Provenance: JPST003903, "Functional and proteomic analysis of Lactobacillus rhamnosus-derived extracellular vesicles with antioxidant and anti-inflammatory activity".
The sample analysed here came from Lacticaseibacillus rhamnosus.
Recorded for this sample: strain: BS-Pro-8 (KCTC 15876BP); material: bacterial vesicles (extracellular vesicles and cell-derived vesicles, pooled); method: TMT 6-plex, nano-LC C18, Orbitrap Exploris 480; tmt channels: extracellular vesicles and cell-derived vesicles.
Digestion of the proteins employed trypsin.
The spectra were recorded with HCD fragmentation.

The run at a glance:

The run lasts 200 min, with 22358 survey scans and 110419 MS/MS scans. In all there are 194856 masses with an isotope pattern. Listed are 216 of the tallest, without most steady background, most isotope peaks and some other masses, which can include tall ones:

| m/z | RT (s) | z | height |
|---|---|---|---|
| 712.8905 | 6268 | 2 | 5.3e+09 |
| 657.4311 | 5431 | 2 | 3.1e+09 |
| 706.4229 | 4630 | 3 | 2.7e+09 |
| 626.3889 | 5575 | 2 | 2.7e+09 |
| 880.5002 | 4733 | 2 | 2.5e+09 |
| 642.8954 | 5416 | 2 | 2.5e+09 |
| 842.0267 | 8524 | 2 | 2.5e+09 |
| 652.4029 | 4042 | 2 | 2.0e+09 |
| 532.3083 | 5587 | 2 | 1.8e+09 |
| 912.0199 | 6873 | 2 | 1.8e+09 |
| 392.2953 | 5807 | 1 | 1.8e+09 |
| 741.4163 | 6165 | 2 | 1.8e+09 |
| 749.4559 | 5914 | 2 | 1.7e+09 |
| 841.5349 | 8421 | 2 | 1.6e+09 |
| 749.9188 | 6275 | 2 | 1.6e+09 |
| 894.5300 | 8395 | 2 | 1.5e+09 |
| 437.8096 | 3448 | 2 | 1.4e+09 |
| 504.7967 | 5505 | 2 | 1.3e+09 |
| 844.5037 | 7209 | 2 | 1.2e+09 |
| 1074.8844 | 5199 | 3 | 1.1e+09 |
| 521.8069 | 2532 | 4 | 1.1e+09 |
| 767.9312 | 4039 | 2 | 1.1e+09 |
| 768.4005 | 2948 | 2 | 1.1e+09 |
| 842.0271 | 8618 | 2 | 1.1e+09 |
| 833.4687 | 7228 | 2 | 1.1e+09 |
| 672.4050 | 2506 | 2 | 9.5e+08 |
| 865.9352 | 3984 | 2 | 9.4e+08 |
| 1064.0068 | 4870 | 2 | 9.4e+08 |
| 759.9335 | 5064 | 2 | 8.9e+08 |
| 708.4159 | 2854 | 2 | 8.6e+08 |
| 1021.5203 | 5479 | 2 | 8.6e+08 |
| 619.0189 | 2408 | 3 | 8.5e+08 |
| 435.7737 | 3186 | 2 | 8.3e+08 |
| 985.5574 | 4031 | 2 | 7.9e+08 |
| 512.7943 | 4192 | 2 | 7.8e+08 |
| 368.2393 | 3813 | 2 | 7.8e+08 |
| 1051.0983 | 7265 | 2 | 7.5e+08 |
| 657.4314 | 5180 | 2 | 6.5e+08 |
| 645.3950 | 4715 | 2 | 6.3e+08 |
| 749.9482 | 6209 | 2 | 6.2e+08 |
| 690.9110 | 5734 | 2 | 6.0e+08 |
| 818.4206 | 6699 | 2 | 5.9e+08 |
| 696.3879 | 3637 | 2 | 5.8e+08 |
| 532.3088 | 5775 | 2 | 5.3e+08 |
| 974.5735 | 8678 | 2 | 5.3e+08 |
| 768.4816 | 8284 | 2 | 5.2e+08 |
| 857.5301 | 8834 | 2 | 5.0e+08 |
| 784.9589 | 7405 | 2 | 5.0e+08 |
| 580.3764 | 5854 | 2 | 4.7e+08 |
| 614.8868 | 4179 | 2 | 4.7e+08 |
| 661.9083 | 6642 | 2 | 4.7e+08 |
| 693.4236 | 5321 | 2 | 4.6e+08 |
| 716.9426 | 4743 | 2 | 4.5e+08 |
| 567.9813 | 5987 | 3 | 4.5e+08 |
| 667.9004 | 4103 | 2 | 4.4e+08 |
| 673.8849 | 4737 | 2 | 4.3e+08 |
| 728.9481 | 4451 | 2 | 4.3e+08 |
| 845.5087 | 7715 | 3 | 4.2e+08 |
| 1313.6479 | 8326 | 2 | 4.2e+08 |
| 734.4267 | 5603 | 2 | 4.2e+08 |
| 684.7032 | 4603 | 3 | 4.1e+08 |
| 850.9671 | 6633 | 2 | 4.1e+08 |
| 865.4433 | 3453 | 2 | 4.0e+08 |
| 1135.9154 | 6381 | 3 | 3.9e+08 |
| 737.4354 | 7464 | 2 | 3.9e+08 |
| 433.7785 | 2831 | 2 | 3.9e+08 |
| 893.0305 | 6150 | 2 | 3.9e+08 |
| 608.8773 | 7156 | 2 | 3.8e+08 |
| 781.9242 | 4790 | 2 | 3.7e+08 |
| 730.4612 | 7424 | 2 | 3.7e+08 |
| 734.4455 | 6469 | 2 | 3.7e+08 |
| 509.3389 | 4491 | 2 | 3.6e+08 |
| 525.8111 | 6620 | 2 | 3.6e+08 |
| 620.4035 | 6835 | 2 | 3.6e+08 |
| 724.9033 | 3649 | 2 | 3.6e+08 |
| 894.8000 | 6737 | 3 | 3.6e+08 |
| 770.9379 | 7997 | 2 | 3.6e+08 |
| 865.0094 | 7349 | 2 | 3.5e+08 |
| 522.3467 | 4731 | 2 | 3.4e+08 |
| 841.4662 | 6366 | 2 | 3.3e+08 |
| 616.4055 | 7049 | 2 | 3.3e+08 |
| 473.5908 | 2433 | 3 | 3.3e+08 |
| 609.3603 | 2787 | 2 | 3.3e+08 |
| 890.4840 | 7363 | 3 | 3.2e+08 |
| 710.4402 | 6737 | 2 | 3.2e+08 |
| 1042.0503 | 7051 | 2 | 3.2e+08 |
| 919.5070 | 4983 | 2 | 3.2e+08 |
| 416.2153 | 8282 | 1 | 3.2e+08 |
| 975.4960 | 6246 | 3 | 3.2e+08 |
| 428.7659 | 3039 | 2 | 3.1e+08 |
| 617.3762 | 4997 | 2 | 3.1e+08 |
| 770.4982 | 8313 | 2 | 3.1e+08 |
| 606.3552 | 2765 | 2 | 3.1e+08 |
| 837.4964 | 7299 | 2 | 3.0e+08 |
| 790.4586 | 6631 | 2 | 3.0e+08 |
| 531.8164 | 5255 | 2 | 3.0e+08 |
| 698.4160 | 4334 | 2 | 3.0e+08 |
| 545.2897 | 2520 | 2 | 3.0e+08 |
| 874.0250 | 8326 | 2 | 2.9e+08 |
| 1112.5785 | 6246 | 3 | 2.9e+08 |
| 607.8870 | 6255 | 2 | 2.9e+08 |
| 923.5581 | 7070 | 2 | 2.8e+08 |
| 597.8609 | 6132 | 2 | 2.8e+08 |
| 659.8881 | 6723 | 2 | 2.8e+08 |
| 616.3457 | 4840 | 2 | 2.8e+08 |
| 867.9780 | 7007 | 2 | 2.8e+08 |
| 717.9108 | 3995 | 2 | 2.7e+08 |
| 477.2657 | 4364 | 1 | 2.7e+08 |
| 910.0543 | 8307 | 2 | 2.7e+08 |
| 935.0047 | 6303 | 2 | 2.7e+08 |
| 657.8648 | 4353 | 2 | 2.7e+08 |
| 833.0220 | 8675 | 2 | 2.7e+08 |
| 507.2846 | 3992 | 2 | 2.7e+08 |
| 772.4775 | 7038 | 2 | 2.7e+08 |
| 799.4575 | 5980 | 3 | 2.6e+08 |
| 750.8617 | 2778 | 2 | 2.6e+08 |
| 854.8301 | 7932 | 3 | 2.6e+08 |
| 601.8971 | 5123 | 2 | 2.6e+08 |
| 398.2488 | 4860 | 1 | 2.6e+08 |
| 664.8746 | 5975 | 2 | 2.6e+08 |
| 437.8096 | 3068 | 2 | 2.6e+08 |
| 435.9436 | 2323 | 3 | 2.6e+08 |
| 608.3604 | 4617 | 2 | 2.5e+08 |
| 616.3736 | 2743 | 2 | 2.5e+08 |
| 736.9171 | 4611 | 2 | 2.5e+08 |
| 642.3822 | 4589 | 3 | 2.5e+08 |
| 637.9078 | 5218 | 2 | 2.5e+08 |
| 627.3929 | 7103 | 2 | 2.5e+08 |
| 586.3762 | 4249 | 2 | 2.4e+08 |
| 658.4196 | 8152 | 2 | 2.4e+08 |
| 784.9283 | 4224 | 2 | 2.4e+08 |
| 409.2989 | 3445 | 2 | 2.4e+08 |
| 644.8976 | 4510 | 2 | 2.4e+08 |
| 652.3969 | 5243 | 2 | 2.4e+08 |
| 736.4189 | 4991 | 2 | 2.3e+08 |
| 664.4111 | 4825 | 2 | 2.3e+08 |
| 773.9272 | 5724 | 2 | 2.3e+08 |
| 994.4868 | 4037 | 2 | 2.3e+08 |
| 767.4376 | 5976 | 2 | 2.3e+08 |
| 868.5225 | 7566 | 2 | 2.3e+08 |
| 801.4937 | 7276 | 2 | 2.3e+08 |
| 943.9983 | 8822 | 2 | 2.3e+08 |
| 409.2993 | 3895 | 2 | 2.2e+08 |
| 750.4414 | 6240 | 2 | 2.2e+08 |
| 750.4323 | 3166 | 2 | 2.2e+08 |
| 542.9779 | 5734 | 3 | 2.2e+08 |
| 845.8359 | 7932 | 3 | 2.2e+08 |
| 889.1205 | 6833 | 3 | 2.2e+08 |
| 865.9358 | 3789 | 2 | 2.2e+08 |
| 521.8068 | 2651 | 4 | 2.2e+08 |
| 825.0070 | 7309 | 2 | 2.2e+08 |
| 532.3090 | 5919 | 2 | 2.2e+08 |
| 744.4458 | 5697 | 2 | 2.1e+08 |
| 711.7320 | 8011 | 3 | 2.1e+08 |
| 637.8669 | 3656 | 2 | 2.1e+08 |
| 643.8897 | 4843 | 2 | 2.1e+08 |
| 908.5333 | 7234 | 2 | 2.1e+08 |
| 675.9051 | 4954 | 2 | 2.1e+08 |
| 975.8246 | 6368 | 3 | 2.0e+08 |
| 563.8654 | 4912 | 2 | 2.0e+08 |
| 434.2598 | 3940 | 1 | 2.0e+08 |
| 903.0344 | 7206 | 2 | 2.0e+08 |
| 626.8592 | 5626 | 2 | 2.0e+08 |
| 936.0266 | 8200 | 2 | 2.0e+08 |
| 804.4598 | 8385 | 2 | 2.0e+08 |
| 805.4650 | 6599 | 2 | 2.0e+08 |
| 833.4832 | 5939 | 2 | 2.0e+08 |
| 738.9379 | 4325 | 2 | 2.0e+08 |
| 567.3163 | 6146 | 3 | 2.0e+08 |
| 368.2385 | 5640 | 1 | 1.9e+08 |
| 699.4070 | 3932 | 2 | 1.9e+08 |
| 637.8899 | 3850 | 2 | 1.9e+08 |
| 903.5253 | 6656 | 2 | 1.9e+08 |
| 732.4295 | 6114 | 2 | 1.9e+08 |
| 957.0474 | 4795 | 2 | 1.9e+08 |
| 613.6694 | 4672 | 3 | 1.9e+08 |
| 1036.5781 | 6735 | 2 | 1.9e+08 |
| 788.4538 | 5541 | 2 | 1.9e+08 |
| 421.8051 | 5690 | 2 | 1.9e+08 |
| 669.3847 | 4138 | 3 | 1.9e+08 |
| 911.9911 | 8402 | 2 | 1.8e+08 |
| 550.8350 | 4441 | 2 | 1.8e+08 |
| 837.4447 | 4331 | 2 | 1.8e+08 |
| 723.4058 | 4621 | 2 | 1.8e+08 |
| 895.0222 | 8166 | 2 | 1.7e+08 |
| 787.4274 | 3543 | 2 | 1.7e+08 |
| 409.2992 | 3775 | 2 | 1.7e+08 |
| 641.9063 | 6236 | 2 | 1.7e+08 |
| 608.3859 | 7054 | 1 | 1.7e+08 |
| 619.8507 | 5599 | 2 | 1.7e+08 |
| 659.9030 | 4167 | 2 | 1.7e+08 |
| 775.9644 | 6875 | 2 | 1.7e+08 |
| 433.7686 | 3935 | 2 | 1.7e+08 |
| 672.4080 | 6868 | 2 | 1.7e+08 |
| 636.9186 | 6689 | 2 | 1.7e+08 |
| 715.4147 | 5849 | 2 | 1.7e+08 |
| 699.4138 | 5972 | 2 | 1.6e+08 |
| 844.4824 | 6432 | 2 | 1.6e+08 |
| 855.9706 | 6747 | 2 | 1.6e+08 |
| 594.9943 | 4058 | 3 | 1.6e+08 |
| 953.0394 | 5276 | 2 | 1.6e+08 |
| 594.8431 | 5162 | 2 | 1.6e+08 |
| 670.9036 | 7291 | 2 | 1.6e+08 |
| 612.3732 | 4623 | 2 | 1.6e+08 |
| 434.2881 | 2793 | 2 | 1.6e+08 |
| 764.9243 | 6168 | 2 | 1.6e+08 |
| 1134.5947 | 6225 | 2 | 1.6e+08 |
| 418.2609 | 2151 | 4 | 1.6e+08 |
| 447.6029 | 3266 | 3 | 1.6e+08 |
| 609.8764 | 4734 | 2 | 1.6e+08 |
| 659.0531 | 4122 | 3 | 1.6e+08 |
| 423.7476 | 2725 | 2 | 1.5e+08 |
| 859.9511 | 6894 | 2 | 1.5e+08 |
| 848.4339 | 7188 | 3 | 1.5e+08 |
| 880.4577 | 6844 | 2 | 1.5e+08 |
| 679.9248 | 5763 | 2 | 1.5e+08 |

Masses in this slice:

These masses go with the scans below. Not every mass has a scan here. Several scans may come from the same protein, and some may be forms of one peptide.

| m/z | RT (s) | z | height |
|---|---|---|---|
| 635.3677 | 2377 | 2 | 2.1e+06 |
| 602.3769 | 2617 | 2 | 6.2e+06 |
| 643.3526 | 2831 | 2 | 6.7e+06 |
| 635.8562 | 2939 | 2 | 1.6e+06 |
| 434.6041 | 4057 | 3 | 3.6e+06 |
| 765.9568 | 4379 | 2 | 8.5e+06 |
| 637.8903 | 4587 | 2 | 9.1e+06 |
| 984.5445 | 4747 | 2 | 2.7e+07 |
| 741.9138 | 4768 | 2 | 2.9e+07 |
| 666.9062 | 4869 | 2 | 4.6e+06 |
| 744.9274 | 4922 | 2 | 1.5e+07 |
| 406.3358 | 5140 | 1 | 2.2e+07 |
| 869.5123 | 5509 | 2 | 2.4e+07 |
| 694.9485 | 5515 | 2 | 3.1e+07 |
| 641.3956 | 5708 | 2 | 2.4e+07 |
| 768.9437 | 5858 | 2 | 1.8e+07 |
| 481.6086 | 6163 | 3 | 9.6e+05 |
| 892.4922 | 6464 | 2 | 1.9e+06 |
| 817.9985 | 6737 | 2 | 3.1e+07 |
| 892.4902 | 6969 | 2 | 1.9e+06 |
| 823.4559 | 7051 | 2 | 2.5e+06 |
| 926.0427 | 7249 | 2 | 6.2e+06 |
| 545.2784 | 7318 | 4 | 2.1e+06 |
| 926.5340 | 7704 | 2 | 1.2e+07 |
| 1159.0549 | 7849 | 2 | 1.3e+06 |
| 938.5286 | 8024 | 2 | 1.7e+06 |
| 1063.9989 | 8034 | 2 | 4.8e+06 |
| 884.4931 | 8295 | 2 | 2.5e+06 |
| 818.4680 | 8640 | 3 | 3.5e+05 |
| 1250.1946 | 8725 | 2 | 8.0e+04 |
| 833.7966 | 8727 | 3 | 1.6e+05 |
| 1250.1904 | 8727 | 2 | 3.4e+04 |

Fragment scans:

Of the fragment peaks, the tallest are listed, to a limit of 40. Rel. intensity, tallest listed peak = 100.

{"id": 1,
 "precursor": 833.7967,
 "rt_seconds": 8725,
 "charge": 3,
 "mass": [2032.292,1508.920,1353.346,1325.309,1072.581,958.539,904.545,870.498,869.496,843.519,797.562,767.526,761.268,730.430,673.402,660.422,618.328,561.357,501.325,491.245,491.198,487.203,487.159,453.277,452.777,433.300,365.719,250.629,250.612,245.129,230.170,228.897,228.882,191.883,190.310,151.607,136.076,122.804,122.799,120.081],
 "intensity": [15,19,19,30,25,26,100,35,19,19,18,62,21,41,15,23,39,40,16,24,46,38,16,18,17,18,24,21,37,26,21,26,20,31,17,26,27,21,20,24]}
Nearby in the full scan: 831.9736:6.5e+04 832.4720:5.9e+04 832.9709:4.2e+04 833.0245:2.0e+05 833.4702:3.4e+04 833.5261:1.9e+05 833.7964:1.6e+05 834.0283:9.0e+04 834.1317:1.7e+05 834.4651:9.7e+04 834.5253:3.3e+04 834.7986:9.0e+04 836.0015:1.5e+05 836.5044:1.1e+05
Fragment matches: y2 +GK(tmt) (433.300) | y3 +Q (561.357) | y4 +V (660.422) | y6 +PF (904.545) | y6++ (452.777) | b3 +(tmt)-TAV (501.325) | b5 +TA (673.402) | b6 +G (730.430) | b7 +L (843.519) | b8 +D (958.539) | b9 +N (1072.581) | imm. F (120.081) | imm. Y (136.076) | whole tag (230.170) | y6++ isotope (453.277)
Matches:
1) (tmt)-TAVTAGLDNYFNVPFVQGK(tmt)	very strong, 99%
From: ABC transporter substrate-binding protein (H0N82_00920, A0A853J0L8)

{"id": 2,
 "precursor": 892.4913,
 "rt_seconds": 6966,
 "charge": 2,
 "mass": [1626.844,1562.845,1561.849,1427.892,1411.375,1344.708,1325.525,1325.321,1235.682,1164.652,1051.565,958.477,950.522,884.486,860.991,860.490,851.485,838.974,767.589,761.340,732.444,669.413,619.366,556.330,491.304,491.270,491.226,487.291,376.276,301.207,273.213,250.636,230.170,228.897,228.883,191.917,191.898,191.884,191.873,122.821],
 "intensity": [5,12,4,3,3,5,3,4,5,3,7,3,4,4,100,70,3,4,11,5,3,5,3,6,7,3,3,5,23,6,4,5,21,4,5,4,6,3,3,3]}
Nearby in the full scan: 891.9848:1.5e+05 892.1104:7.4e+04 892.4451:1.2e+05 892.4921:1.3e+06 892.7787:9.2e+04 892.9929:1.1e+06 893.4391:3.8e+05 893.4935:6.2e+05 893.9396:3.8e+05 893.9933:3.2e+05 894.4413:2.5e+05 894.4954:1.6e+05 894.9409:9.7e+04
Fragment matches: y1 +K(tmt) (376.276) | y2 +D (491.304) | y3 +Q (619.366) | y4 +L (732.444) | y6 +SM (950.522) | y7 +T (1051.565) | y8 +I (1164.652) | y9 +A (1235.682) | b1 +(tmt)-A (301.207) | b4-CH4SO (556.330) | b5-CH4SO (669.413) | b11-CH4SO (1344.708) | a1 (273.213) | precursor-CH4SO++ (860.490) | whole tag (230.170) | precursor-CH4SO++ isotope (860.991)
Matches:
1) (tmt)-AM(ox)TAITSMLQDK(tmt)	very strong, 99%
From: ABC transporter substrate-binding protein (H0N82_00920, A0A853J0L8)

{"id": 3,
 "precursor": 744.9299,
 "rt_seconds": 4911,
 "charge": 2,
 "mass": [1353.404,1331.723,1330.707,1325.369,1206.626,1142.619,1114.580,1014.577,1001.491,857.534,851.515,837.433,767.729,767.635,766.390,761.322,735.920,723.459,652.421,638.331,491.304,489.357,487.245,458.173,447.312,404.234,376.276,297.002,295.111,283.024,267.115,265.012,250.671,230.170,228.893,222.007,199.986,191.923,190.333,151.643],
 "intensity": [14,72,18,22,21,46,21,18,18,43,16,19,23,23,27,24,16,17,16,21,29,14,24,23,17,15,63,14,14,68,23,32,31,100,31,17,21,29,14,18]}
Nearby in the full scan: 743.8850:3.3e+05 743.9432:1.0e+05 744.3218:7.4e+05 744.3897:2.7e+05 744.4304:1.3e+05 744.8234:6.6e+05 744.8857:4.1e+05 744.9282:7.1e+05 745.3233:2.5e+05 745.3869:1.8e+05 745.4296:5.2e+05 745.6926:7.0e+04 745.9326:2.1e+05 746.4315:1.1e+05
Fragment matches: y1 +K(tmt) (376.276) | y2 +L (489.357) | y3 +Y (652.421) | y4 +A (723.459) | y5 +Q (851.515) | y6 +Y (1014.577) | b2 +(tmt)-SS (404.234) | b4 +AY (638.331) | b5 +Q (766.390) | b6 +A (837.433) | precursor-H2O++ (735.920) | whole tag (230.170)
Matches:
1) (tmt)-SSAYQAYLK(tmt)	very strong, 99%
From: ABC transporter substrate-binding protein (H0N82_00920, A0A853J0L8)

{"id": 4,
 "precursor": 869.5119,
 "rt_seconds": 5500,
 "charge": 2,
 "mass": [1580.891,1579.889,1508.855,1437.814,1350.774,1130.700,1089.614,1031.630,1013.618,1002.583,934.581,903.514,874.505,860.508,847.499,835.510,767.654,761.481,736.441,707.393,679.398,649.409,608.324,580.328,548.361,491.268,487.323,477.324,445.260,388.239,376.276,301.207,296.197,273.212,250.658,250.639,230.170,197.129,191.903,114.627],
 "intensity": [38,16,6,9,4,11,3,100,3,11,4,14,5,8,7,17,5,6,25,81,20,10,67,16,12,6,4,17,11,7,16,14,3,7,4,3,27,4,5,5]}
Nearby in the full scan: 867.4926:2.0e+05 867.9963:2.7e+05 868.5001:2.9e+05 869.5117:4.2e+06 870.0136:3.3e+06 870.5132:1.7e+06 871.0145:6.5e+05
Fragment matches: y1 +K(tmt) (376.276) | y2 +T (477.324) | y3 +A (548.361) | y4 +T (649.409) | y5 +S (736.441) | y6 +V (835.510) | y7 +V (934.581) | y8 +P (1031.630) | y9 +V (1130.700) | y11 +GY (1350.774) | y12 +S (1437.814) | b1 +(tmt)-A (301.207) | b2 +S (388.239) | b3 +G (445.260) | b4 +Y (608.324) | b5 +V (707.393) | b7 +PV (903.514) | b8 +V (1002.583) | b9 +S (1089.614) | y8-H2O (1013.618) | a1 (273.212) | a4 (580.328) | a5 (679.398) | precursor-H2O++ (860.508) | internal VP (197.129) | internal VPV (296.197) | whole tag (230.170)
Matches:
1) (tmt)-ASGYVPVVSTATK(tmt)	very strong, 99%
From: ABC transporter substrate-binding protein (H0N82_00920, A0A853J0L8)

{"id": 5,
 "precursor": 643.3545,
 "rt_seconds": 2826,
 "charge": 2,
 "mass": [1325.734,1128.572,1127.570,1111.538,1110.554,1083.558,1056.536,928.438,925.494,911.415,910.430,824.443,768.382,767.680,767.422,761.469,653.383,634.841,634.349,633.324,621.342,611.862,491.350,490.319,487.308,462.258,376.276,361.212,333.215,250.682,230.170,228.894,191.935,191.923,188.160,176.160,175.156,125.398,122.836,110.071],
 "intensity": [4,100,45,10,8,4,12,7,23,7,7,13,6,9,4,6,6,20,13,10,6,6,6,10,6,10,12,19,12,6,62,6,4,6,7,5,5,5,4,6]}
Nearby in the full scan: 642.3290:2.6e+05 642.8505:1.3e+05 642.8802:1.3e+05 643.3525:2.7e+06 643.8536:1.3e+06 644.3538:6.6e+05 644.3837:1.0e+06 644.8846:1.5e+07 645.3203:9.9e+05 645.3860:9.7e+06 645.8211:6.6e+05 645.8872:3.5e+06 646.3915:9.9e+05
Fragment matches: y1 +K(tmt) (376.276) | y2 +N (490.319) | y3 +Y (653.383) | y4 +N (767.422) | y5 +G (824.443) | y6 +T (925.494) | b1 +(tmt)-M (361.212) | b2 +T (462.258) | b4 +GN (633.324) | b6 +YN (910.430) | a1 (333.215) | precursor-H2O++ (634.349) | precursor-NH3++ (634.841) | whole tag (230.170)
Matches:
1) (tmt)-MTGNYNK(tmt)	very strong, 99%
From: ABC transporter substrate-binding protein (H0N82_00920, A0A853J0L8)

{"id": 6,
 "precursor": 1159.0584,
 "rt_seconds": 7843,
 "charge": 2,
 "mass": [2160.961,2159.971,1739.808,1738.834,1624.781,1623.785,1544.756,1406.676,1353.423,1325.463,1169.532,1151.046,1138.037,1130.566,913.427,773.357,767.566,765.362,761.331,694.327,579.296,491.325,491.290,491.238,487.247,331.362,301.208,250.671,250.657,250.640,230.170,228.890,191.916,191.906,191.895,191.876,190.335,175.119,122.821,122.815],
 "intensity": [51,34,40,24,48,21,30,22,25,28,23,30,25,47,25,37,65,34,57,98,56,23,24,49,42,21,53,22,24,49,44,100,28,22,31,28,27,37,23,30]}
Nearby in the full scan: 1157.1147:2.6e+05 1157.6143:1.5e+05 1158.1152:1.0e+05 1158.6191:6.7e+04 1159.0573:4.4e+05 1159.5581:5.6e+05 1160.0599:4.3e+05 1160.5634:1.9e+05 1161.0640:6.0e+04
Fragment matches: y1 +R (175.119) | y6 (773.357) | y9 +PFI (1130.566) | y14 (1623.785) | y15 +D (1738.834) | b1 +(tmt)-A (301.208) | b3 +YD (579.296) | b4 +D (694.327) | b5 +A (765.362) | b12 (1544.756) | b9-H2O (1169.532) | whole tag (230.170)
Matches:
1) (tmt)-AYDDAFSSTPFIGYNTYR	strong, 90%
From: ABC transporter substrate-binding protein (H0N82_00920, A0A853J0L8)

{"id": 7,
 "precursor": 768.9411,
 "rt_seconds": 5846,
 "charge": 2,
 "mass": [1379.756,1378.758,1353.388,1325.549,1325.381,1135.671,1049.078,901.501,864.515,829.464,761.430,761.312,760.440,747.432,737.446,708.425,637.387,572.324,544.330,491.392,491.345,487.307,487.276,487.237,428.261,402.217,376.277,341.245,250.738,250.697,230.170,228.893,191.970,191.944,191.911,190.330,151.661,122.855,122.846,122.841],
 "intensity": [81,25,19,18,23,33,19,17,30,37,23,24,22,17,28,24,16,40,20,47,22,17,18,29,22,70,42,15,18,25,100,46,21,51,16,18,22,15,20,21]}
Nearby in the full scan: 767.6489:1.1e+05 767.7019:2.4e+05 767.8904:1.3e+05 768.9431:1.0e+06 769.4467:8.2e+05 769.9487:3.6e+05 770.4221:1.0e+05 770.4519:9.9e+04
Fragment matches: y1 +K(tmt) (376.277) | y3 +FN (637.387) | y4 +A (708.425) | y6 +GV (864.515) | y9 +GIT (1135.671) | b2 +(tmt)-GD (402.217) | b4 +GI (572.324) | b7 +TGV (829.464) | a4 (544.330) | precursor-NH3++ (760.440) | whole tag (230.170)
Matches:
1) (tmt)-GDGITGVAFNK(tmt)	strong, 85%
From: ABC transporter substrate-binding protein (H0N82_00920, A0A853J0L8)

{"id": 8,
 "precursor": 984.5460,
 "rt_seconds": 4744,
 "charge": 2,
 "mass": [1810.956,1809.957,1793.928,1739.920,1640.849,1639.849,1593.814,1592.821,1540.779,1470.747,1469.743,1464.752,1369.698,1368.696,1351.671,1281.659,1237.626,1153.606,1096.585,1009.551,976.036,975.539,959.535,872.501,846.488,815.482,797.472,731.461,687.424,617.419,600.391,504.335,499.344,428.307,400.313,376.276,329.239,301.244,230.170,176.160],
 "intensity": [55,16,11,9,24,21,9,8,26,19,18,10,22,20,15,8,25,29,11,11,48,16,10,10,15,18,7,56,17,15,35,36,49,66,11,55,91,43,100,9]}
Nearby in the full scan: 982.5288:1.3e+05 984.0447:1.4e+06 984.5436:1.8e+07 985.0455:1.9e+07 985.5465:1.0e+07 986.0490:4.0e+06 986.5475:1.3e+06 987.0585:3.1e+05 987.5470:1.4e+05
Fragment matches: y1 +K(tmt) (376.276) | y2 +Q (504.335) | y3 +L (617.419) | y4 +N (731.461) | y5 +D (846.488) | y6 +Y (1009.551) | y7 +S (1096.585) | y8 +G (1153.606) | y9 +Q (1281.659) | y10 +S (1368.696) | y11 +T (1469.743) | y12 +A (1540.779) | y13 +V (1639.849) | b1 +(tmt)-V (329.239) | b2 +V (428.307) | b3 +A (499.344) | b4 +T (600.391) | b5 +S (687.424) | b6 +Q (815.482) | b7 +G (872.501) | b8 +S (959.535) | b10 +YD (1237.626) | b11 +N (1351.671) | b12 +L (1464.752) | b13 +Q (1592.821) | b6-H2O (797.472) | a1 (301.244) | a2 (400.313) | precursor-H2O++ (975.539) | precursor-NH3++ (976.036) | whole tag (230.170) | y10 isotope (1369.698) | y11 isotope (1470.747) | b13 isotope (1593.814) | y13 isotope (1640.849)
Matches:
1) (tmt)-VVATSQGSYDNLQK(tmt)	very strong, 99%
From: ABC transporter substrate-binding protein (H0N82_00920, A0A853J0L8)

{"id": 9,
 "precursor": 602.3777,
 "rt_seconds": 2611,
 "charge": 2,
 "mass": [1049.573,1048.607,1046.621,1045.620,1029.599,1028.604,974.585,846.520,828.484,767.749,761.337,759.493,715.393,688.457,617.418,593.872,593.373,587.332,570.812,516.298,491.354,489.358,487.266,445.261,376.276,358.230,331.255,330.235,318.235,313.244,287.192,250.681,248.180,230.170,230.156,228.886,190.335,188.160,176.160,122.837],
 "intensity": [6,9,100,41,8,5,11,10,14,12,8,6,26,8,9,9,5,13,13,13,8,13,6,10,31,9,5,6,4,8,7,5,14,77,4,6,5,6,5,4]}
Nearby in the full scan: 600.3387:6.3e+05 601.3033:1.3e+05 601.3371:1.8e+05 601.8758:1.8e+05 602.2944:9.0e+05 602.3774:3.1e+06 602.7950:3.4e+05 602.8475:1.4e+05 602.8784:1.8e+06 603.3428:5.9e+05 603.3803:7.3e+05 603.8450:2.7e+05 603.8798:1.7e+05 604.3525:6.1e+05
Fragment matches: y1 +K(tmt) (376.276) | y2 +I (489.358) | y3 +Q (617.418) | y4 +A (688.457) | y5 +A (759.493) | y6 +S (846.520) | b1 +(tmt)-G (287.192) | b2 +A (358.230) | b3 +S (445.261) | b4 +A (516.298) | b5 +A (587.332) | b6 +Q (715.393) | b7 +I (828.484) | a2 (330.235) | precursor-H2O++ (593.373) | whole tag (230.170)
Matches:
1) (tmt)-GASAAQIK(tmt)	very strong, 99%
From: ABC transporter substrate-binding protein (H0N82_00920, A0A853J0L8)

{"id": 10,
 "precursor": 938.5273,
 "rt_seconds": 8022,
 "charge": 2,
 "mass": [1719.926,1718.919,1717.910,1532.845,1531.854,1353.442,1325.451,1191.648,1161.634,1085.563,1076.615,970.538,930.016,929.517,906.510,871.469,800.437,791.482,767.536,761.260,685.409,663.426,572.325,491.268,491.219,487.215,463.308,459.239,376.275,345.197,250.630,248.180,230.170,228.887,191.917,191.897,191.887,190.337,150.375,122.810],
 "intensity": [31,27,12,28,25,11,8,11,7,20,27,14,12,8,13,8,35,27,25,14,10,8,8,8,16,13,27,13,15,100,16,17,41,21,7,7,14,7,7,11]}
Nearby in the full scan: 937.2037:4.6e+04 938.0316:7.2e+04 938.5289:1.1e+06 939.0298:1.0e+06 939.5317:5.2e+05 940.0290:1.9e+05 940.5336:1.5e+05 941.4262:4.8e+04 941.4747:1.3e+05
Fragment matches: y1 +K(tmt) (376.275) | y2 +S (463.308) | y4 +TV (663.426) | y5 +Q (791.482) | y6 +D (906.510) | y8 +AV (1076.615) | y9 +D (1191.648) | y12 +NLL (1531.854) | b1 +(tmt)-N(deam) (345.197) | b2 +N (459.239) | b3 +L (572.325) | b4 +L (685.409) | b5 +D (800.437) | b6 +A (871.469) | b7 +V (970.538) | b8 +D (1085.563) | precursor-H2O++ (929.517) | precursor-NH3++ (930.016) | whole tag (230.170) | y12 isotope (1532.845)
Matches:
1) (tmt)-N(deam)NLLDAVDQTVSK(tmt)	very strong, 98%
From: ABC transporter substrate-binding protein (H0N82_00920, A0A853J0L8)

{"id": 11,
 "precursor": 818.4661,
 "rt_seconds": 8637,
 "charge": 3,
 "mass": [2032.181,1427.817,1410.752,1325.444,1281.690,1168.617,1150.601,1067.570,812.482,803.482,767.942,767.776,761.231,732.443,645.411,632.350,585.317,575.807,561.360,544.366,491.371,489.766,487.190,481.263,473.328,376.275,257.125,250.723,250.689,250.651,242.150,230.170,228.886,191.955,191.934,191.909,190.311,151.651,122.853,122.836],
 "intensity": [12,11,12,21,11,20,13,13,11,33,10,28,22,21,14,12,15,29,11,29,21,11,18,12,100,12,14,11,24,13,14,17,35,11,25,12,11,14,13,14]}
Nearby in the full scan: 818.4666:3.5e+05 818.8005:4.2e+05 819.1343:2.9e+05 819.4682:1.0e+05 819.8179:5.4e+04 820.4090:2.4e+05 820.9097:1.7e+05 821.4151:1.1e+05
Fragment matches: y1 +K(tmt) (376.275) | y2 +P (473.328) | y3 +A (544.366) | y4 +T (645.411) | y5 +S (732.443) | y6 +A (803.482) | b3 +(tmt)-IFA (561.360) | b9 (1067.570) | b10 +T (1168.617) | b11 +I (1281.690) | b10-H2O (1150.601) | whole tag (230.170)
Matches:
1) (tmt)-IFAGFGSSATIQQIASTAPK(tmt)	very strong, 99%
From: ABC transporter substrate-binding protein (H0N82_00920, A0A853J0L8)

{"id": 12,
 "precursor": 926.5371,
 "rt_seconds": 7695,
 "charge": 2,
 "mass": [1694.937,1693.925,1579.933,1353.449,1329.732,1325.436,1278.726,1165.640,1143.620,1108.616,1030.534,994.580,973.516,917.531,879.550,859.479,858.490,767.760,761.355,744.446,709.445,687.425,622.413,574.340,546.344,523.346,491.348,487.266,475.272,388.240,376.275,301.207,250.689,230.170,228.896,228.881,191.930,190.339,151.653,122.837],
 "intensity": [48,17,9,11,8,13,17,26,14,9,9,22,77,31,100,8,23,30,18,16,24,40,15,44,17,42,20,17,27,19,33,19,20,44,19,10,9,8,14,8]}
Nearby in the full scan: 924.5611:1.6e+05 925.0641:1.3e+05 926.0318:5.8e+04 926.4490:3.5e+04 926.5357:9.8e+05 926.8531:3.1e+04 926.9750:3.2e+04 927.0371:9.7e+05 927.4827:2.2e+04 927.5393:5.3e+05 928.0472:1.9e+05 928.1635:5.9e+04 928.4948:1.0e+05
Fragment matches: y1 +K(tmt) (376.275) | y2 +F (523.346) | y3 +V (622.413) | y4 +S (709.445) | y6 +GI (879.550) | y7 +N(deam) (994.580) | y8 +N (1108.616) | y9 +G (1165.640) | y10 +L (1278.726) | b1 +(tmt)-A (301.207) | b2 +S (388.240) | b3 +S (475.272) | b4 +V (574.340) | b5 +L (687.425) | b6 +G (744.446) | b7 +N (858.490) | b8 +N(deam) (973.516) | b9 +G (1030.534) | b10 +I (1143.620) | b12 +SV (1329.732) | a4 (546.344) | precursor-H2O++ (917.531) | whole tag (230.170)
Matches:
1) (tmt)-ASSVLGNN(deam)GISVFK(tmt)	very strong, 99%
From: ABC transporter substrate-binding protein (H0N82_00920, A0A853J0L8)

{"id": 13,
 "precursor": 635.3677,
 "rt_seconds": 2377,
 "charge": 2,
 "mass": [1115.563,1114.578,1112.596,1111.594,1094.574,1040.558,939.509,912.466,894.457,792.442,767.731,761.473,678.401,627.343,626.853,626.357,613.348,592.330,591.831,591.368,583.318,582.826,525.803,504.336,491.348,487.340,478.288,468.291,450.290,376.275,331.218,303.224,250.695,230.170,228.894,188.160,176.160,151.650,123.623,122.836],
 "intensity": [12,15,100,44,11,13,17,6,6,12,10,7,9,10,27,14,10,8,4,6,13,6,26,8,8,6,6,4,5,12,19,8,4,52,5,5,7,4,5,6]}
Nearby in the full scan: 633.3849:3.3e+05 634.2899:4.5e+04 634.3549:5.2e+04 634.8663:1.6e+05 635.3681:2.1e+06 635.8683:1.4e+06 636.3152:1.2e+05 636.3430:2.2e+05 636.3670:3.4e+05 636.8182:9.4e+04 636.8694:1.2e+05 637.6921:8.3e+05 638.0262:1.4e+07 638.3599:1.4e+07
Fragment matches: y1 +K(tmt) (376.275) | y2 +Q (504.336) | y3 +S (591.368) | y4 +S (678.401) | y5 +N (792.442) | y6 +F (939.509) | b1 +(tmt)-T (331.218) | b2 +F (478.288) | b3 +N (592.330) | b6 +SSQ (894.457) | a1 (303.224) | a2 (450.290) | precursor-H2O++ (626.357) | precursor-NH3++ (626.853) | whole tag (230.170)
Matches:
1) (tmt)-TFNSSQK(tmt)	very strong, 99%
From: ABC transporter substrate-binding protein (H0N82_00920, A0A853J0L8)

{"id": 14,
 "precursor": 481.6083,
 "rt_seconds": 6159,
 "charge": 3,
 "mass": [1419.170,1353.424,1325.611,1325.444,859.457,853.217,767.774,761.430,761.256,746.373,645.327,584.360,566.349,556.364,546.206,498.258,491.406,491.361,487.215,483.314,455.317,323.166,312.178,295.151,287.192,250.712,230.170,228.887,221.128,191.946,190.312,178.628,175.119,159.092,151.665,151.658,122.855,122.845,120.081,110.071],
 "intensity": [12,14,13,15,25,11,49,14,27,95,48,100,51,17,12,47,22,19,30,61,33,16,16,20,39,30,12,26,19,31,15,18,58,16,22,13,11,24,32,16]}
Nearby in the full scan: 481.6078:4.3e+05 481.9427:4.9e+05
Fragment matches: y1 +R (175.119) | y2 +H (312.178) | y3 +W (498.258) | y4 +F (645.327) | y4++ (323.166) | y5 +T (746.373) | y6 +I (859.457) | b1 +(tmt)-G (287.192) | b3 +PV (483.314) | b4 +T (584.360) | y2-NH3 (295.151) | b4-H2O (566.349) | a3 (455.317) | a4 (556.364) | imm. H (110.071) | imm. F (120.081) | imm. W (159.092) | whole tag (230.170)
Matches:
1) (tmt)-GPVTITFWHR	very strong, 99%
From: ABC transporter substrate-binding protein (H0N82_00920, A0A853J0L8)

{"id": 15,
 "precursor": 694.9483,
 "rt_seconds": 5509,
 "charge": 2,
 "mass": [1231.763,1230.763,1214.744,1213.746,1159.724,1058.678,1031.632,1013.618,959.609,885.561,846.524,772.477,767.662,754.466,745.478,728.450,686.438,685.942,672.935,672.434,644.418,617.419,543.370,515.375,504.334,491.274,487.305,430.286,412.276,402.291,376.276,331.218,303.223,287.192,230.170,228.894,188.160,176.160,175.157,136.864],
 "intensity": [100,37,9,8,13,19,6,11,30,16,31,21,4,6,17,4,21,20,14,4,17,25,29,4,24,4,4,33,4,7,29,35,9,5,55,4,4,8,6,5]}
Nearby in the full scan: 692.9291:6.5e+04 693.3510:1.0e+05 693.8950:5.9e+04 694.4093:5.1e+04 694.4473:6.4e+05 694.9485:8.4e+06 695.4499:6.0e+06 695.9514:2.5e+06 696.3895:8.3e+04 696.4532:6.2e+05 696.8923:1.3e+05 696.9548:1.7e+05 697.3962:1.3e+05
Fragment matches: y1 +K(tmt) (376.276) | y2 +Q (504.334) | y3 +L (617.419) | y4 +Q (745.478) | y5 +T (846.524) | y6 +L (959.609) | y7 +V (1058.678) | b1 +(tmt)-T (331.218) | b2 +V (430.286) | b3 +L (543.370) | b4 +T (644.418) | b5 +Q (772.477) | b6 +L (885.561) | b7 +Q (1013.618) | y2-NH3 (487.305) | y4-NH3 (728.450) | b2-H2O (412.276) | b5-H2O (754.466) | a1 (303.223) | a2 (402.291) | a3 (515.375) | precursor-H2O++ (685.942) | precursor-NH3++ (686.438) | whole tag (230.170)
Matches:
1) (tmt)-TVLTQLQK(tmt)	very strong, 99%
From: ABC transporter substrate-binding protein (H0N82_00920, A0A853J0L8)

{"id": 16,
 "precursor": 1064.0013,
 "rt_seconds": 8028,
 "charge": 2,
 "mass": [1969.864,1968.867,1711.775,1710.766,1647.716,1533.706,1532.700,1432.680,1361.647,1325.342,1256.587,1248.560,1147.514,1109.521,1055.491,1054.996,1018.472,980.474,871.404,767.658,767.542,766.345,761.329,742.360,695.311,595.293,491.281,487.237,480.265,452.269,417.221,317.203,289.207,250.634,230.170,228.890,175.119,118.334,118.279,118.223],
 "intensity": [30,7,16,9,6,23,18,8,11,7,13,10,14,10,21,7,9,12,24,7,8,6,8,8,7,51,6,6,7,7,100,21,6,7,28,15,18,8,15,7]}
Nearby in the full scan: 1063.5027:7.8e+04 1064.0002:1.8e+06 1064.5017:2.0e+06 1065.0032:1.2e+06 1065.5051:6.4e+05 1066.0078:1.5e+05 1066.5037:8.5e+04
Fragment matches: y1 +R (175.119) | y4 +AGN (417.221) | y6 +YD (695.311) | y7 +A (766.345) | y9 +TL (980.474) | y10 +E (1109.521) | y11 +F (1256.587) | y13 +FE (1532.700) | y14 +D (1647.716) | b1 +(tmt)-S (317.203) | b2 +Y (480.265) | b3 +D (595.293) | b4 +F (742.360) | b5 +E (871.404) | b6 +F (1018.472) | b7 +E (1147.514) | b8 +T (1248.560) | b9 +L (1361.647) | b10 +A (1432.680) | b12 +YD (1710.766) | a1 (289.207) | a2 (452.269) | precursor-H2O++ (1054.996) | precursor-NH3++ (1055.491) | whole tag (230.170) | y13 isotope (1533.706) | b12 isotope (1711.775)
Matches:
1) (tmt)-SYDFEFETLAYDAGNR	very strong, 99%
From: ABC transporter substrate-binding protein (H0N82_00920, A0A853J0L8)

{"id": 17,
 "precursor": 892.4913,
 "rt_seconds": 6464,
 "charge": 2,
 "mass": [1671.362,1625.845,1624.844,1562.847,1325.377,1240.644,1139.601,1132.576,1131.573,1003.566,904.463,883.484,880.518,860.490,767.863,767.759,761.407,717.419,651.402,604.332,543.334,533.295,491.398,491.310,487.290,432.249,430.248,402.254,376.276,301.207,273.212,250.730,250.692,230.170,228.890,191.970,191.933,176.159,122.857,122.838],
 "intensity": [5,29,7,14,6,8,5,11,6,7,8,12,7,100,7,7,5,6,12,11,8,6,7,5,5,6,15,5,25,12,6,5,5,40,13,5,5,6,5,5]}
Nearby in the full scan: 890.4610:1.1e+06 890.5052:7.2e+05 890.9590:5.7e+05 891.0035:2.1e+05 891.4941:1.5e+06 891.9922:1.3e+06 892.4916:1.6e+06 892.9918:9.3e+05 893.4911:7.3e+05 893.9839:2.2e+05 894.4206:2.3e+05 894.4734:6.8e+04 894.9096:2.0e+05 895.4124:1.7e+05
Fragment matches: y1 +K(tmt) (376.276) | b1 +(tmt)-A (301.207) | b2 +M (432.249) | b3 +T (533.295) | b4 +A (604.332) | b5 +I (717.419) | y7-CH4SO (1003.566) | a1 (273.212) | precursor-CH4SO++ (860.490) | precursor-H2O++ (883.484) | whole tag (230.170)
Matches:
1) (tmt)-AMTAITSM(ox)LQDK(tmt)	very strong, 99%
From: ABC transporter substrate-binding protein (H0N82_00920, A0A853J0L8)

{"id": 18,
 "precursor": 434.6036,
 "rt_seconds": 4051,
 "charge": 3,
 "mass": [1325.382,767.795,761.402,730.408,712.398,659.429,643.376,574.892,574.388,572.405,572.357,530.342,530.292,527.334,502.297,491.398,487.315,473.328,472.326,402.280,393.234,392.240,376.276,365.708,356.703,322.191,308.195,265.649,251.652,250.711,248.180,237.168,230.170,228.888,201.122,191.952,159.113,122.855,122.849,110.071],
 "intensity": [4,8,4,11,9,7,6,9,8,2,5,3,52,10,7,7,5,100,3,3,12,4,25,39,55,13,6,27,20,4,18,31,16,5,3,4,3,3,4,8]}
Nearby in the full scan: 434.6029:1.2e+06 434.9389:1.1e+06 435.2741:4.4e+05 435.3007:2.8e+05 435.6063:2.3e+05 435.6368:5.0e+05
Fragment matches: y1 +K(tmt) (376.276) | y2 +P (473.328) | y2++ (237.168) | y4 +SV (659.429) | b1 +(tmt)-Y (393.234) | b2 +H (530.292) | b2++ (265.649) | b3 +L (643.376) | b3++ (322.191) | b4 +S (730.408) | b4++ (365.708) | b4-H2O (712.398) | b4-H2O++ (356.703) | a2 (502.297) | internal LS (201.122) | imm. H (110.071) | whole tag (230.170)
Matches:
1) (tmt)-YHLSVPK(tmt)	very strong, 99%
From: ABC transporter substrate-binding protein (H0N82_00920, A0A853J0L8)

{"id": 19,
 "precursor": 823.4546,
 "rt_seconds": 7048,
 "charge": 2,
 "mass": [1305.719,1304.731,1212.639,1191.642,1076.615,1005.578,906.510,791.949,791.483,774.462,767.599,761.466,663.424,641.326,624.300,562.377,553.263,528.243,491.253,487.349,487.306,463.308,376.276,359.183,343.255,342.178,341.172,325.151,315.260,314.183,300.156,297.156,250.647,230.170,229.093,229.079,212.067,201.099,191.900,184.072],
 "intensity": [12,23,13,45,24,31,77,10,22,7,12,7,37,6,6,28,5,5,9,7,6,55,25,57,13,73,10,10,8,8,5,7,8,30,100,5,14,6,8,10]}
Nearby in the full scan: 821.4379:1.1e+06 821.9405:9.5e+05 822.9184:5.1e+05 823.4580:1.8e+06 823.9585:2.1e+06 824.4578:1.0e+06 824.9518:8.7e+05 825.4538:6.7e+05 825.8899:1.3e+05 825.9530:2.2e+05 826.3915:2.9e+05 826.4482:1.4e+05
Relative to scan 10, this peptide measures about 230.15 Da lighter. The peaks in common include that scan's y1, y2, y4, y5, y6, y8 and y9. Shifted by that mass: scan 10's b2 to 229.093, b3 to 342.178, b6 to 641.326.
Fragment matches: y1 +K(tmt) (376.276) | y2 +S (463.308) | y3 +V (562.377) | y4 +T (663.424) | y5 +Q (791.483) | y6 +D (906.510) | y7 +V (1005.578) | y8 +A (1076.615) | y9 +D (1191.642) | y10 +L (1304.731) | b2 +NN (229.093) | b3 +L (342.178) | b6 +LDA (641.326) | y5-NH3 (774.462) | b2-NH3 (212.067) | b3-NH3 (325.151) | b5-NH3 (553.263) | b6-NH3 (624.300) | a2 (201.099) | a3 (314.183) | internal LDA (300.156) | whole tag (230.170)
Matches:
1) NNLLDAVDQTVSK(tmt)	very strong, 99%
From: ABC transporter substrate-binding protein (H0N82_00920, A0A853J0L8)

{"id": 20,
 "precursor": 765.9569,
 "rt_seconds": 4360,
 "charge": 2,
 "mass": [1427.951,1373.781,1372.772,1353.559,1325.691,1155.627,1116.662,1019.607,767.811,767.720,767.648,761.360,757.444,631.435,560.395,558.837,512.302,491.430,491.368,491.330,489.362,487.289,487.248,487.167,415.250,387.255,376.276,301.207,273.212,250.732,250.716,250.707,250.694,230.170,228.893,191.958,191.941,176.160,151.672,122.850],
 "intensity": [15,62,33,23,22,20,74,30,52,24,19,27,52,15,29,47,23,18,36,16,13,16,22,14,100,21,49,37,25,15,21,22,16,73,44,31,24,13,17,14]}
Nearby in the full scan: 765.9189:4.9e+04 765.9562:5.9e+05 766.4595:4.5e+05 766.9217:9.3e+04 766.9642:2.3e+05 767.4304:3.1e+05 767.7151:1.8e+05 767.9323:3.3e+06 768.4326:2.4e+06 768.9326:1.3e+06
Fragment matches: y1 +K(tmt) (376.276) | y2 +I (489.362) | y3 +A (560.395) | y4 +A (631.435) | y7 +PYQ (1019.607) | y8 +P (1116.662) | y8++ (558.837) | b1 +(tmt)-A (301.207) | b2 +N (415.250) | b3 +P (512.302) | b9 (1155.627) | a1 (273.212) | a2 (387.255) | precursor-NH3++ (757.444) | whole tag (230.170)
Matches:
1) (tmt)-ANPPYQAAIK(tmt)	very strong, 99%
From: ABC transporter substrate-binding protein (H0N82_00920, A0A853J0L8)

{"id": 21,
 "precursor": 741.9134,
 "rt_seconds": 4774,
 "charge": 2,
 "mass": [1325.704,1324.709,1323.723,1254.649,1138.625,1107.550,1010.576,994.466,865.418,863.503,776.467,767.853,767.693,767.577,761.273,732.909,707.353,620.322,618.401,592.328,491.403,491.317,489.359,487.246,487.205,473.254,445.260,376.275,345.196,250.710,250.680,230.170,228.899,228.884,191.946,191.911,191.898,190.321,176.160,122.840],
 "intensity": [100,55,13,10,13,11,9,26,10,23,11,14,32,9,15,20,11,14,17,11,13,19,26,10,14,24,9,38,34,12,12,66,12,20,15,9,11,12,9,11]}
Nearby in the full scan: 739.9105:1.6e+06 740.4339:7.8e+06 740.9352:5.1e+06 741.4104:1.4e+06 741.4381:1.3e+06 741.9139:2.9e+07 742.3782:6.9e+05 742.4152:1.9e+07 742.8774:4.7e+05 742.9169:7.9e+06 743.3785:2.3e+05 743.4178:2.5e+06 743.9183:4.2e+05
Fragment matches: y1 +K(tmt) (376.275) | y2 +L (489.359) | y3 +E (618.401) | y5 +SA (776.467) | y6 +S (863.503) | y7 +F (1010.576) | y8 +Q (1138.625) | b1 +(tmt)-D (345.196) | b2 +Q (473.254) | b3 +F (620.322) | b4 +S (707.353) | b6 +SA (865.418) | b7 +E (994.466) | b8 +L (1107.550) | a2 (445.260) | a3 (592.328) | precursor-H2O++ (732.909) | whole tag (230.170)
Matches:
1) (tmt)-DQFSSAELK(tmt)	very strong, 99%
From: ABC transporter substrate-binding protein (H0N82_00920, A0A853J0L8)

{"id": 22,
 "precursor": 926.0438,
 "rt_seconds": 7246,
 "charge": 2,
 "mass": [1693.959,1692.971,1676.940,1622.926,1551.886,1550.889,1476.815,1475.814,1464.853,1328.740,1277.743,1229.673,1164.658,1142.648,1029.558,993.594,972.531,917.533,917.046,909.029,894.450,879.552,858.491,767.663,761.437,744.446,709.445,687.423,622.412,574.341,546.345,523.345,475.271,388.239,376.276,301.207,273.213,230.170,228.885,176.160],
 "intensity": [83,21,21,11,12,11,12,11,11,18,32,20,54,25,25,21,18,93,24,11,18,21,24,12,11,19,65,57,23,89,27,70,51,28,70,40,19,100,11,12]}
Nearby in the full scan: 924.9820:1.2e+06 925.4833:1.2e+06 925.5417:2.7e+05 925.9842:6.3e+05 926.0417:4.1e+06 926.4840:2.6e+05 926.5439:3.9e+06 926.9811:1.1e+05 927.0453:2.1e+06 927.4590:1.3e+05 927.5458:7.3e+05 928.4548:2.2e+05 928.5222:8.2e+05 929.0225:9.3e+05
Relative to scan 12, the neutral mass is about 0.99 Da lighter. Recurring here: that scan's b5, b6, b7, y1, y2, y3, y4 and y6. Moved by the same mass: scan 12's b8 to 972.531, b9 to 1029.558, b10 to 1142.648, b12 to 1328.740, y7 to 993.594.
Fragment matches: y1 +K(tmt) (376.276) | y2 +F (523.345) | y3 +V (622.412) | y4 +S (709.445) | y6 +GI (879.552) | y7 +N (993.594) | y9 +GN (1164.658) | y10 +L (1277.743) | y13 +SSV (1550.889) | b1 +(tmt)-A (301.207) | b2 +S (388.239) | b3 +S (475.271) | b4 +V (574.341) | b5 +L (687.423) | b6 +G (744.446) | b7 +N (858.491) | b8 +N (972.531) | b9 +G (1029.558) | b10 +I (1142.648) | b11 +S (1229.673) | b12 +V (1328.740) | b13 +F (1475.814) | a1 (273.213) | a4 (546.345) | precursor-NH3++ (917.533) | whole tag (230.170) | b13 isotope (1476.815) | y13 isotope (1551.886)
Matches:
1) (tmt)-ASSVLGNNGISVFK(tmt)	very strong, 99%
From: ABC transporter substrate-binding protein (H0N82_00920, A0A853J0L8)

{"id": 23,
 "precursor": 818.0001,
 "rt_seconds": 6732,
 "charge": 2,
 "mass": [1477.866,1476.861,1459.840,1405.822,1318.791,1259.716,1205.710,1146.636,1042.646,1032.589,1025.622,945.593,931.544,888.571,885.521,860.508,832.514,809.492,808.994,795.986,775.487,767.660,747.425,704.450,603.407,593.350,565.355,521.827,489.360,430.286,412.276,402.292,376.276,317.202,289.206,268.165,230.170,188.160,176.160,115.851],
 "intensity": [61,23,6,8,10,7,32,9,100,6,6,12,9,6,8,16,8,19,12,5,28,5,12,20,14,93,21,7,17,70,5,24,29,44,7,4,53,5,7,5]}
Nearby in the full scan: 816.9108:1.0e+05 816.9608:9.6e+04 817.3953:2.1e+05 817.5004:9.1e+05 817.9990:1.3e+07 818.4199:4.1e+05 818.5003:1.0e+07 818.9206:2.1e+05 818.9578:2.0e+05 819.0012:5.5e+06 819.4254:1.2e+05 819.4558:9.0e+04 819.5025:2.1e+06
Fragment matches: y1 +K(tmt) (376.276) | y2 +L (489.360) | y3 +N (603.407) | y4 +T (704.450) | y5 +A (775.487) | y6 +I (888.571) | y7 +G (945.593) | y8 +P (1042.646) | y8++ (521.827) | y9 +Y (1205.710) | y10 +I (1318.791) | b1 +(tmt)-S (317.202) | b2 +I (430.286) | b3 +Y (593.350) | b5 +PG (747.425) | b6 +I (860.508) | b7 +A (931.544) | b8 +T (1032.589) | b9 +N (1146.636) | b10 +L (1259.716) | y8-NH3 (1025.622) | b2-H2O (412.276) | a1 (289.206) | a2 (402.292) | a3 (565.355) | a6 (832.514) | precursor-H2O++ (808.994) | precursor-NH3++ (809.492) | internal PGI (268.165) | whole tag (230.170)
Matches:
1) (tmt)-SIYPGIATNLK(tmt)	very strong, 99%
From: ABC transporter substrate-binding protein (H0N82_00920, A0A853J0L8)

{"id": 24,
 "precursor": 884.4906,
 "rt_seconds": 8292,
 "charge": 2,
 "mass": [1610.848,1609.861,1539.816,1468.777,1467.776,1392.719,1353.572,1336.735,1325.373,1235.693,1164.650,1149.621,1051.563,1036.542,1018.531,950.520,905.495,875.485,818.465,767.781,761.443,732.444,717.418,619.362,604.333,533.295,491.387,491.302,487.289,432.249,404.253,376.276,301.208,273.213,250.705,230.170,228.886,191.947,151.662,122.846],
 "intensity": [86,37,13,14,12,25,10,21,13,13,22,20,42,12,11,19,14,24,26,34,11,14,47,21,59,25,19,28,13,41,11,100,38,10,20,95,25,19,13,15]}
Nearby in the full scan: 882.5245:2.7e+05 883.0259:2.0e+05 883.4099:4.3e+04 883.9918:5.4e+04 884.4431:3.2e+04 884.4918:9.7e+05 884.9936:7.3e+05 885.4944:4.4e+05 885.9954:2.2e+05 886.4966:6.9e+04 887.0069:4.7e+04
Relative to scan 2, this peptide measures about 16.00 Da lighter. The peaks in common include that scan's y1, y2, y3, y4, y6, y7, y8 and y9.
Fragment matches: y1 +K(tmt) (376.276) | y2 +D (491.302) | y3 +Q (619.362) | y4 +L (732.444) | y6 +SM (950.520) | y7 +T (1051.563) | y8 +I (1164.650) | y9 +A (1235.693) | y10 +T (1336.735) | y11 +M (1467.776) | b1 +(tmt)-A (301.208) | b2 +M (432.249) | b3 +T (533.295) | b4 +A (604.333) | b5 +I (717.418) | b6 +T (818.465) | b7 +S (905.495) | b8 +M (1036.542) | b9 +L (1149.621) | b11 +QD (1392.719) | b8-H2O (1018.531) | a1 (273.213) | a2 (404.253) | precursor-H2O++ (875.485) | whole tag (230.170) | y11 isotope (1468.777)
Matches:
1) (tmt)-AMTAITSMLQDK(tmt)	very strong, 99%
From: ABC transporter substrate-binding protein (H0N82_00920, A0A853J0L8)

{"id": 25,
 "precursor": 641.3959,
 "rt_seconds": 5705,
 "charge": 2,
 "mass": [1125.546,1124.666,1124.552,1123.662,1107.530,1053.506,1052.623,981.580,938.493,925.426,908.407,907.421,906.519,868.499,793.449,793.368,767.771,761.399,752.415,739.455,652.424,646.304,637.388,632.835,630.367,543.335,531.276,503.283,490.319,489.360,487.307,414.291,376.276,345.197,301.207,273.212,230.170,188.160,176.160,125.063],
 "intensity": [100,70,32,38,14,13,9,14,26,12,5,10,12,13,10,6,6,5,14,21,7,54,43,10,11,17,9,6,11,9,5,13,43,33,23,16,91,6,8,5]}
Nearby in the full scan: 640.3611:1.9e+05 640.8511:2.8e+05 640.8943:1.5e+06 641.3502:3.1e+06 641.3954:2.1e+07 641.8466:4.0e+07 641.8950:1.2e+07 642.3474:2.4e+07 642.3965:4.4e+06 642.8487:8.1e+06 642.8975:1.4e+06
Fragment matches: y1 +K(tmt) (376.276) | y2 +I (489.360) | y3 +Y (652.424) | y4 +S (739.455) | y5 +E (868.499) | y6 +L (981.580) | b1 +(tmt)-A (301.207) | b2 +L (414.291) | b3 +E (543.335) | b4 +S (630.367) | b6 +YI (906.519) | a1 (273.212) | whole tag (230.170)
Matches:
1) (tmt)-ALESYIK(tmt)	very strong, 99%
From: ABC transporter substrate-binding protein (H0N82_00920, A0A853J0L8)

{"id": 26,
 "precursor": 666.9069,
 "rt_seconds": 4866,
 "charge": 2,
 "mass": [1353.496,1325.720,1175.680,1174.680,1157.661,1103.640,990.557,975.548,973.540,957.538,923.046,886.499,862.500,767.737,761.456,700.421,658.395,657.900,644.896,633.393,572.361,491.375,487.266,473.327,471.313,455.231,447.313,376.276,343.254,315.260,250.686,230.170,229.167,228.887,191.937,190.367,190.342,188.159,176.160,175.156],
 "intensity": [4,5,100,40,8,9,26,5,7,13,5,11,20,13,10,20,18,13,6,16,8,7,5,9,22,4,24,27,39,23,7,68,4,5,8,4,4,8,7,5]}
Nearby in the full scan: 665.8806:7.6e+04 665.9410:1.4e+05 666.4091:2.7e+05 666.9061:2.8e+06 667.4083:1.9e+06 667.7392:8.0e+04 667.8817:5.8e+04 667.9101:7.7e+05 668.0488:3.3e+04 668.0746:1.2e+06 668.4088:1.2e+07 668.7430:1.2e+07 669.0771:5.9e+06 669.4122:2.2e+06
Fragment matches: y1 +K(tmt) (376.276) | y2 +A (447.313) | y3 +W (633.393) | y4 +Q (761.456) | y5 +T (862.500) | y6 +Q (990.557) | b1 +(tmt)-I (343.254) | b2 +Q (471.313) | b3 +T (572.361) | b4 +Q (700.421) | b5 +W (886.499) | b6 +A (957.538) | y6-NH3 (973.540) | y6-NH3++ (487.266) | a1 (315.260) | precursor-H2O++ (657.900) | precursor-NH3++ (658.395) | whole tag (230.170)
Matches:
1) (tmt)-IQTQWAK(tmt)	very strong, 99%
From: ABC transporter substrate-binding protein (H0N82_00920, A0A853J0L8)

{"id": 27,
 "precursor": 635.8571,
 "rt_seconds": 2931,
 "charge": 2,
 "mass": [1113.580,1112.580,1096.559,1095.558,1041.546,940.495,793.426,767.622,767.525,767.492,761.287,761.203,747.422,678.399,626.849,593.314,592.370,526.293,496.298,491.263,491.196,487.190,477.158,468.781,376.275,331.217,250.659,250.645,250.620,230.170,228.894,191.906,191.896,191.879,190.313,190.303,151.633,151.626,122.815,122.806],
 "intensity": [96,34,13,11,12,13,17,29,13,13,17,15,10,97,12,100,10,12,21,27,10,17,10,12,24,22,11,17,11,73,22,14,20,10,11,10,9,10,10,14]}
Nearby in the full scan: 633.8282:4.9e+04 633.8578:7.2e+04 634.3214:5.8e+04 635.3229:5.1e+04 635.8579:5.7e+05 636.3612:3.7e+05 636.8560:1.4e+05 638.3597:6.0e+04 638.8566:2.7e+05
Against scan 13, this peptide measures about 0.98 Da heavier. Shared peaks include that scan's b1, y1 and y4. Moved by the same mass: scan 13's b3 to 593.314, y5 to 793.426, y6 to 940.495.
Fragment matches: y1 +K(tmt) (376.275) | y4 +SSQ (678.399) | y5 +N(deam) (793.426) | y6 +F (940.495) | b1 +(tmt)-T (331.217) | b3 +FN(deam) (593.314) | precursor-H2O++ (626.849) | whole tag (230.170)
Matches:
1) (tmt)-TFN(deam)SSQK(tmt)	strong, 95%
From: ABC transporter substrate-binding protein (H0N82_00920, A0A853J0L8)

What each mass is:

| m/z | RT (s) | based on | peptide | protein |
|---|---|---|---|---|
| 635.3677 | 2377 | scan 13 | (tmt)-TFNSSQK(tmt) | ABC transporter substrate-binding protein (A0A853J0L8) |
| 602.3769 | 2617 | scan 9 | (tmt)-GASAAQIK(tmt) | ABC transporter substrate-binding protein (A0A853J0L8) |
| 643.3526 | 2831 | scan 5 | (tmt)-MTGNYNK(tmt) | ABC transporter substrate-binding protein (A0A853J0L8) |
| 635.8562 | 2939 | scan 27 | (tmt)-TFN(deam)SSQK(tmt) | ABC transporter substrate-binding protein (A0A853J0L8) |
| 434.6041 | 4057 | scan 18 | (tmt)-YHLSVPK(tmt) | ABC transporter substrate-binding protein (A0A853J0L8) |
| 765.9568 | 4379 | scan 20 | (tmt)-ANPPYQAAIK(tmt) | ABC transporter substrate-binding protein (A0A853J0L8) |
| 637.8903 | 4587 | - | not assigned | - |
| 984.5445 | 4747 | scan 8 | (tmt)-VVATSQGSYDNLQK(tmt) | ABC transporter substrate-binding protein (A0A853J0L8) |
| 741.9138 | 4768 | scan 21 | (tmt)-DQFSSAELK(tmt) | ABC transporter substrate-binding protein (A0A853J0L8) |
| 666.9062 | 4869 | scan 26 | (tmt)-IQTQWAK(tmt) | ABC transporter substrate-binding protein (A0A853J0L8) |
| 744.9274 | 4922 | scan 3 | (tmt)-SSAYQAYLK(tmt) | ABC transporter substrate-binding protein (A0A853J0L8) |
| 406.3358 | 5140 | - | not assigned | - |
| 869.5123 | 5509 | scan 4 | (tmt)-ASGYVPVVSTATK(tmt) | ABC transporter substrate-binding protein (A0A853J0L8) |
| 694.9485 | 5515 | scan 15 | (tmt)-TVLTQLQK(tmt) | ABC transporter substrate-binding protein (A0A853J0L8) |
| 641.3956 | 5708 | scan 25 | (tmt)-ALESYIK(tmt) | ABC transporter substrate-binding protein (A0A853J0L8) |
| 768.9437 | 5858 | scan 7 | (tmt)-GDGITGVAFNK(tmt) | ABC transporter substrate-binding protein (A0A853J0L8) |
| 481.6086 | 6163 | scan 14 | (tmt)-GPVTITFWHR | ABC transporter substrate-binding protein (A0A853J0L8) |
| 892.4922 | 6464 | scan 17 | (tmt)-AMTAITSM(ox)LQDK(tmt) | ABC transporter substrate-binding protein (A0A853J0L8) |
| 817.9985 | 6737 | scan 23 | (tmt)-SIYPGIATNLK(tmt) | ABC transporter substrate-binding protein (A0A853J0L8) |
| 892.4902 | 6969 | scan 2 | (tmt)-AM(ox)TAITSMLQDK(tmt) | ABC transporter substrate-binding protein (A0A853J0L8) |
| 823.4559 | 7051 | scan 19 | NNLLDAVDQTVSK(tmt) | ABC transporter substrate-binding protein (A0A853J0L8) |
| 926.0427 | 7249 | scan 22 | (tmt)-ASSVLGNNGISVFK(tmt) | ABC transporter substrate-binding protein (A0A853J0L8) |
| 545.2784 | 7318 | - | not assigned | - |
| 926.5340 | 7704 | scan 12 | (tmt)-ASSVLGNN(deam)GISVFK(tmt) | ABC transporter substrate-binding protein (A0A853J0L8) |
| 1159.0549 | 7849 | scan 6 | (tmt)-AYDDAFSSTPFIGYNTYR | ABC transporter substrate-binding protein (A0A853J0L8) |
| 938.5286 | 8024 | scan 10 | (tmt)-N(deam)NLLDAVDQTVSK(tmt) | ABC transporter substrate-binding protein (A0A853J0L8) |
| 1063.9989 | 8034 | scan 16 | (tmt)-SYDFEFETLAYDAGNR | ABC transporter substrate-binding protein (A0A853J0L8) |
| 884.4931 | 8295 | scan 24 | (tmt)-AMTAITSMLQDK(tmt) | ABC transporter substrate-binding protein (A0A853J0L8) |
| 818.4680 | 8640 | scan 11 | (tmt)-IFAGFGSSATIQQIASTAPK(tmt) | ABC transporter substrate-binding protein (A0A853J0L8) |
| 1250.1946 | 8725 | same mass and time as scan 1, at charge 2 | (tmt)-TAVTAGLDNYFNVPFVQGK(tmt) | ABC transporter substrate-binding protein (A0A853J0L8) |
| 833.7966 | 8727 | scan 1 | (tmt)-TAVTAGLDNYFNVPFVQGK(tmt) | ABC transporter substrate-binding protein (A0A853J0L8) |
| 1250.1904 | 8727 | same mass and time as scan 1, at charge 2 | (tmt)-TAVTAGLDNYFNVPFVQGK(tmt) | ABC transporter substrate-binding protein (A0A853J0L8) |

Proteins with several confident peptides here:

- Scans 1, 2, 3, 4, 5, 6, 7, 8, 9, 10, 11, 12, 13, 14, 15, 16, 17, 18, 19, 20, 21, 22, 23, 24, 25, 26 and 27: 22 peptides of ABC transporter substrate-binding protein (H0N82_00920, A0A853J0L8). These scans cover residues 35-65, 69-82, 122-141, 168-174, 188-214, 232-282, 298-319, 333-402 and 408-415 of its 425 residues.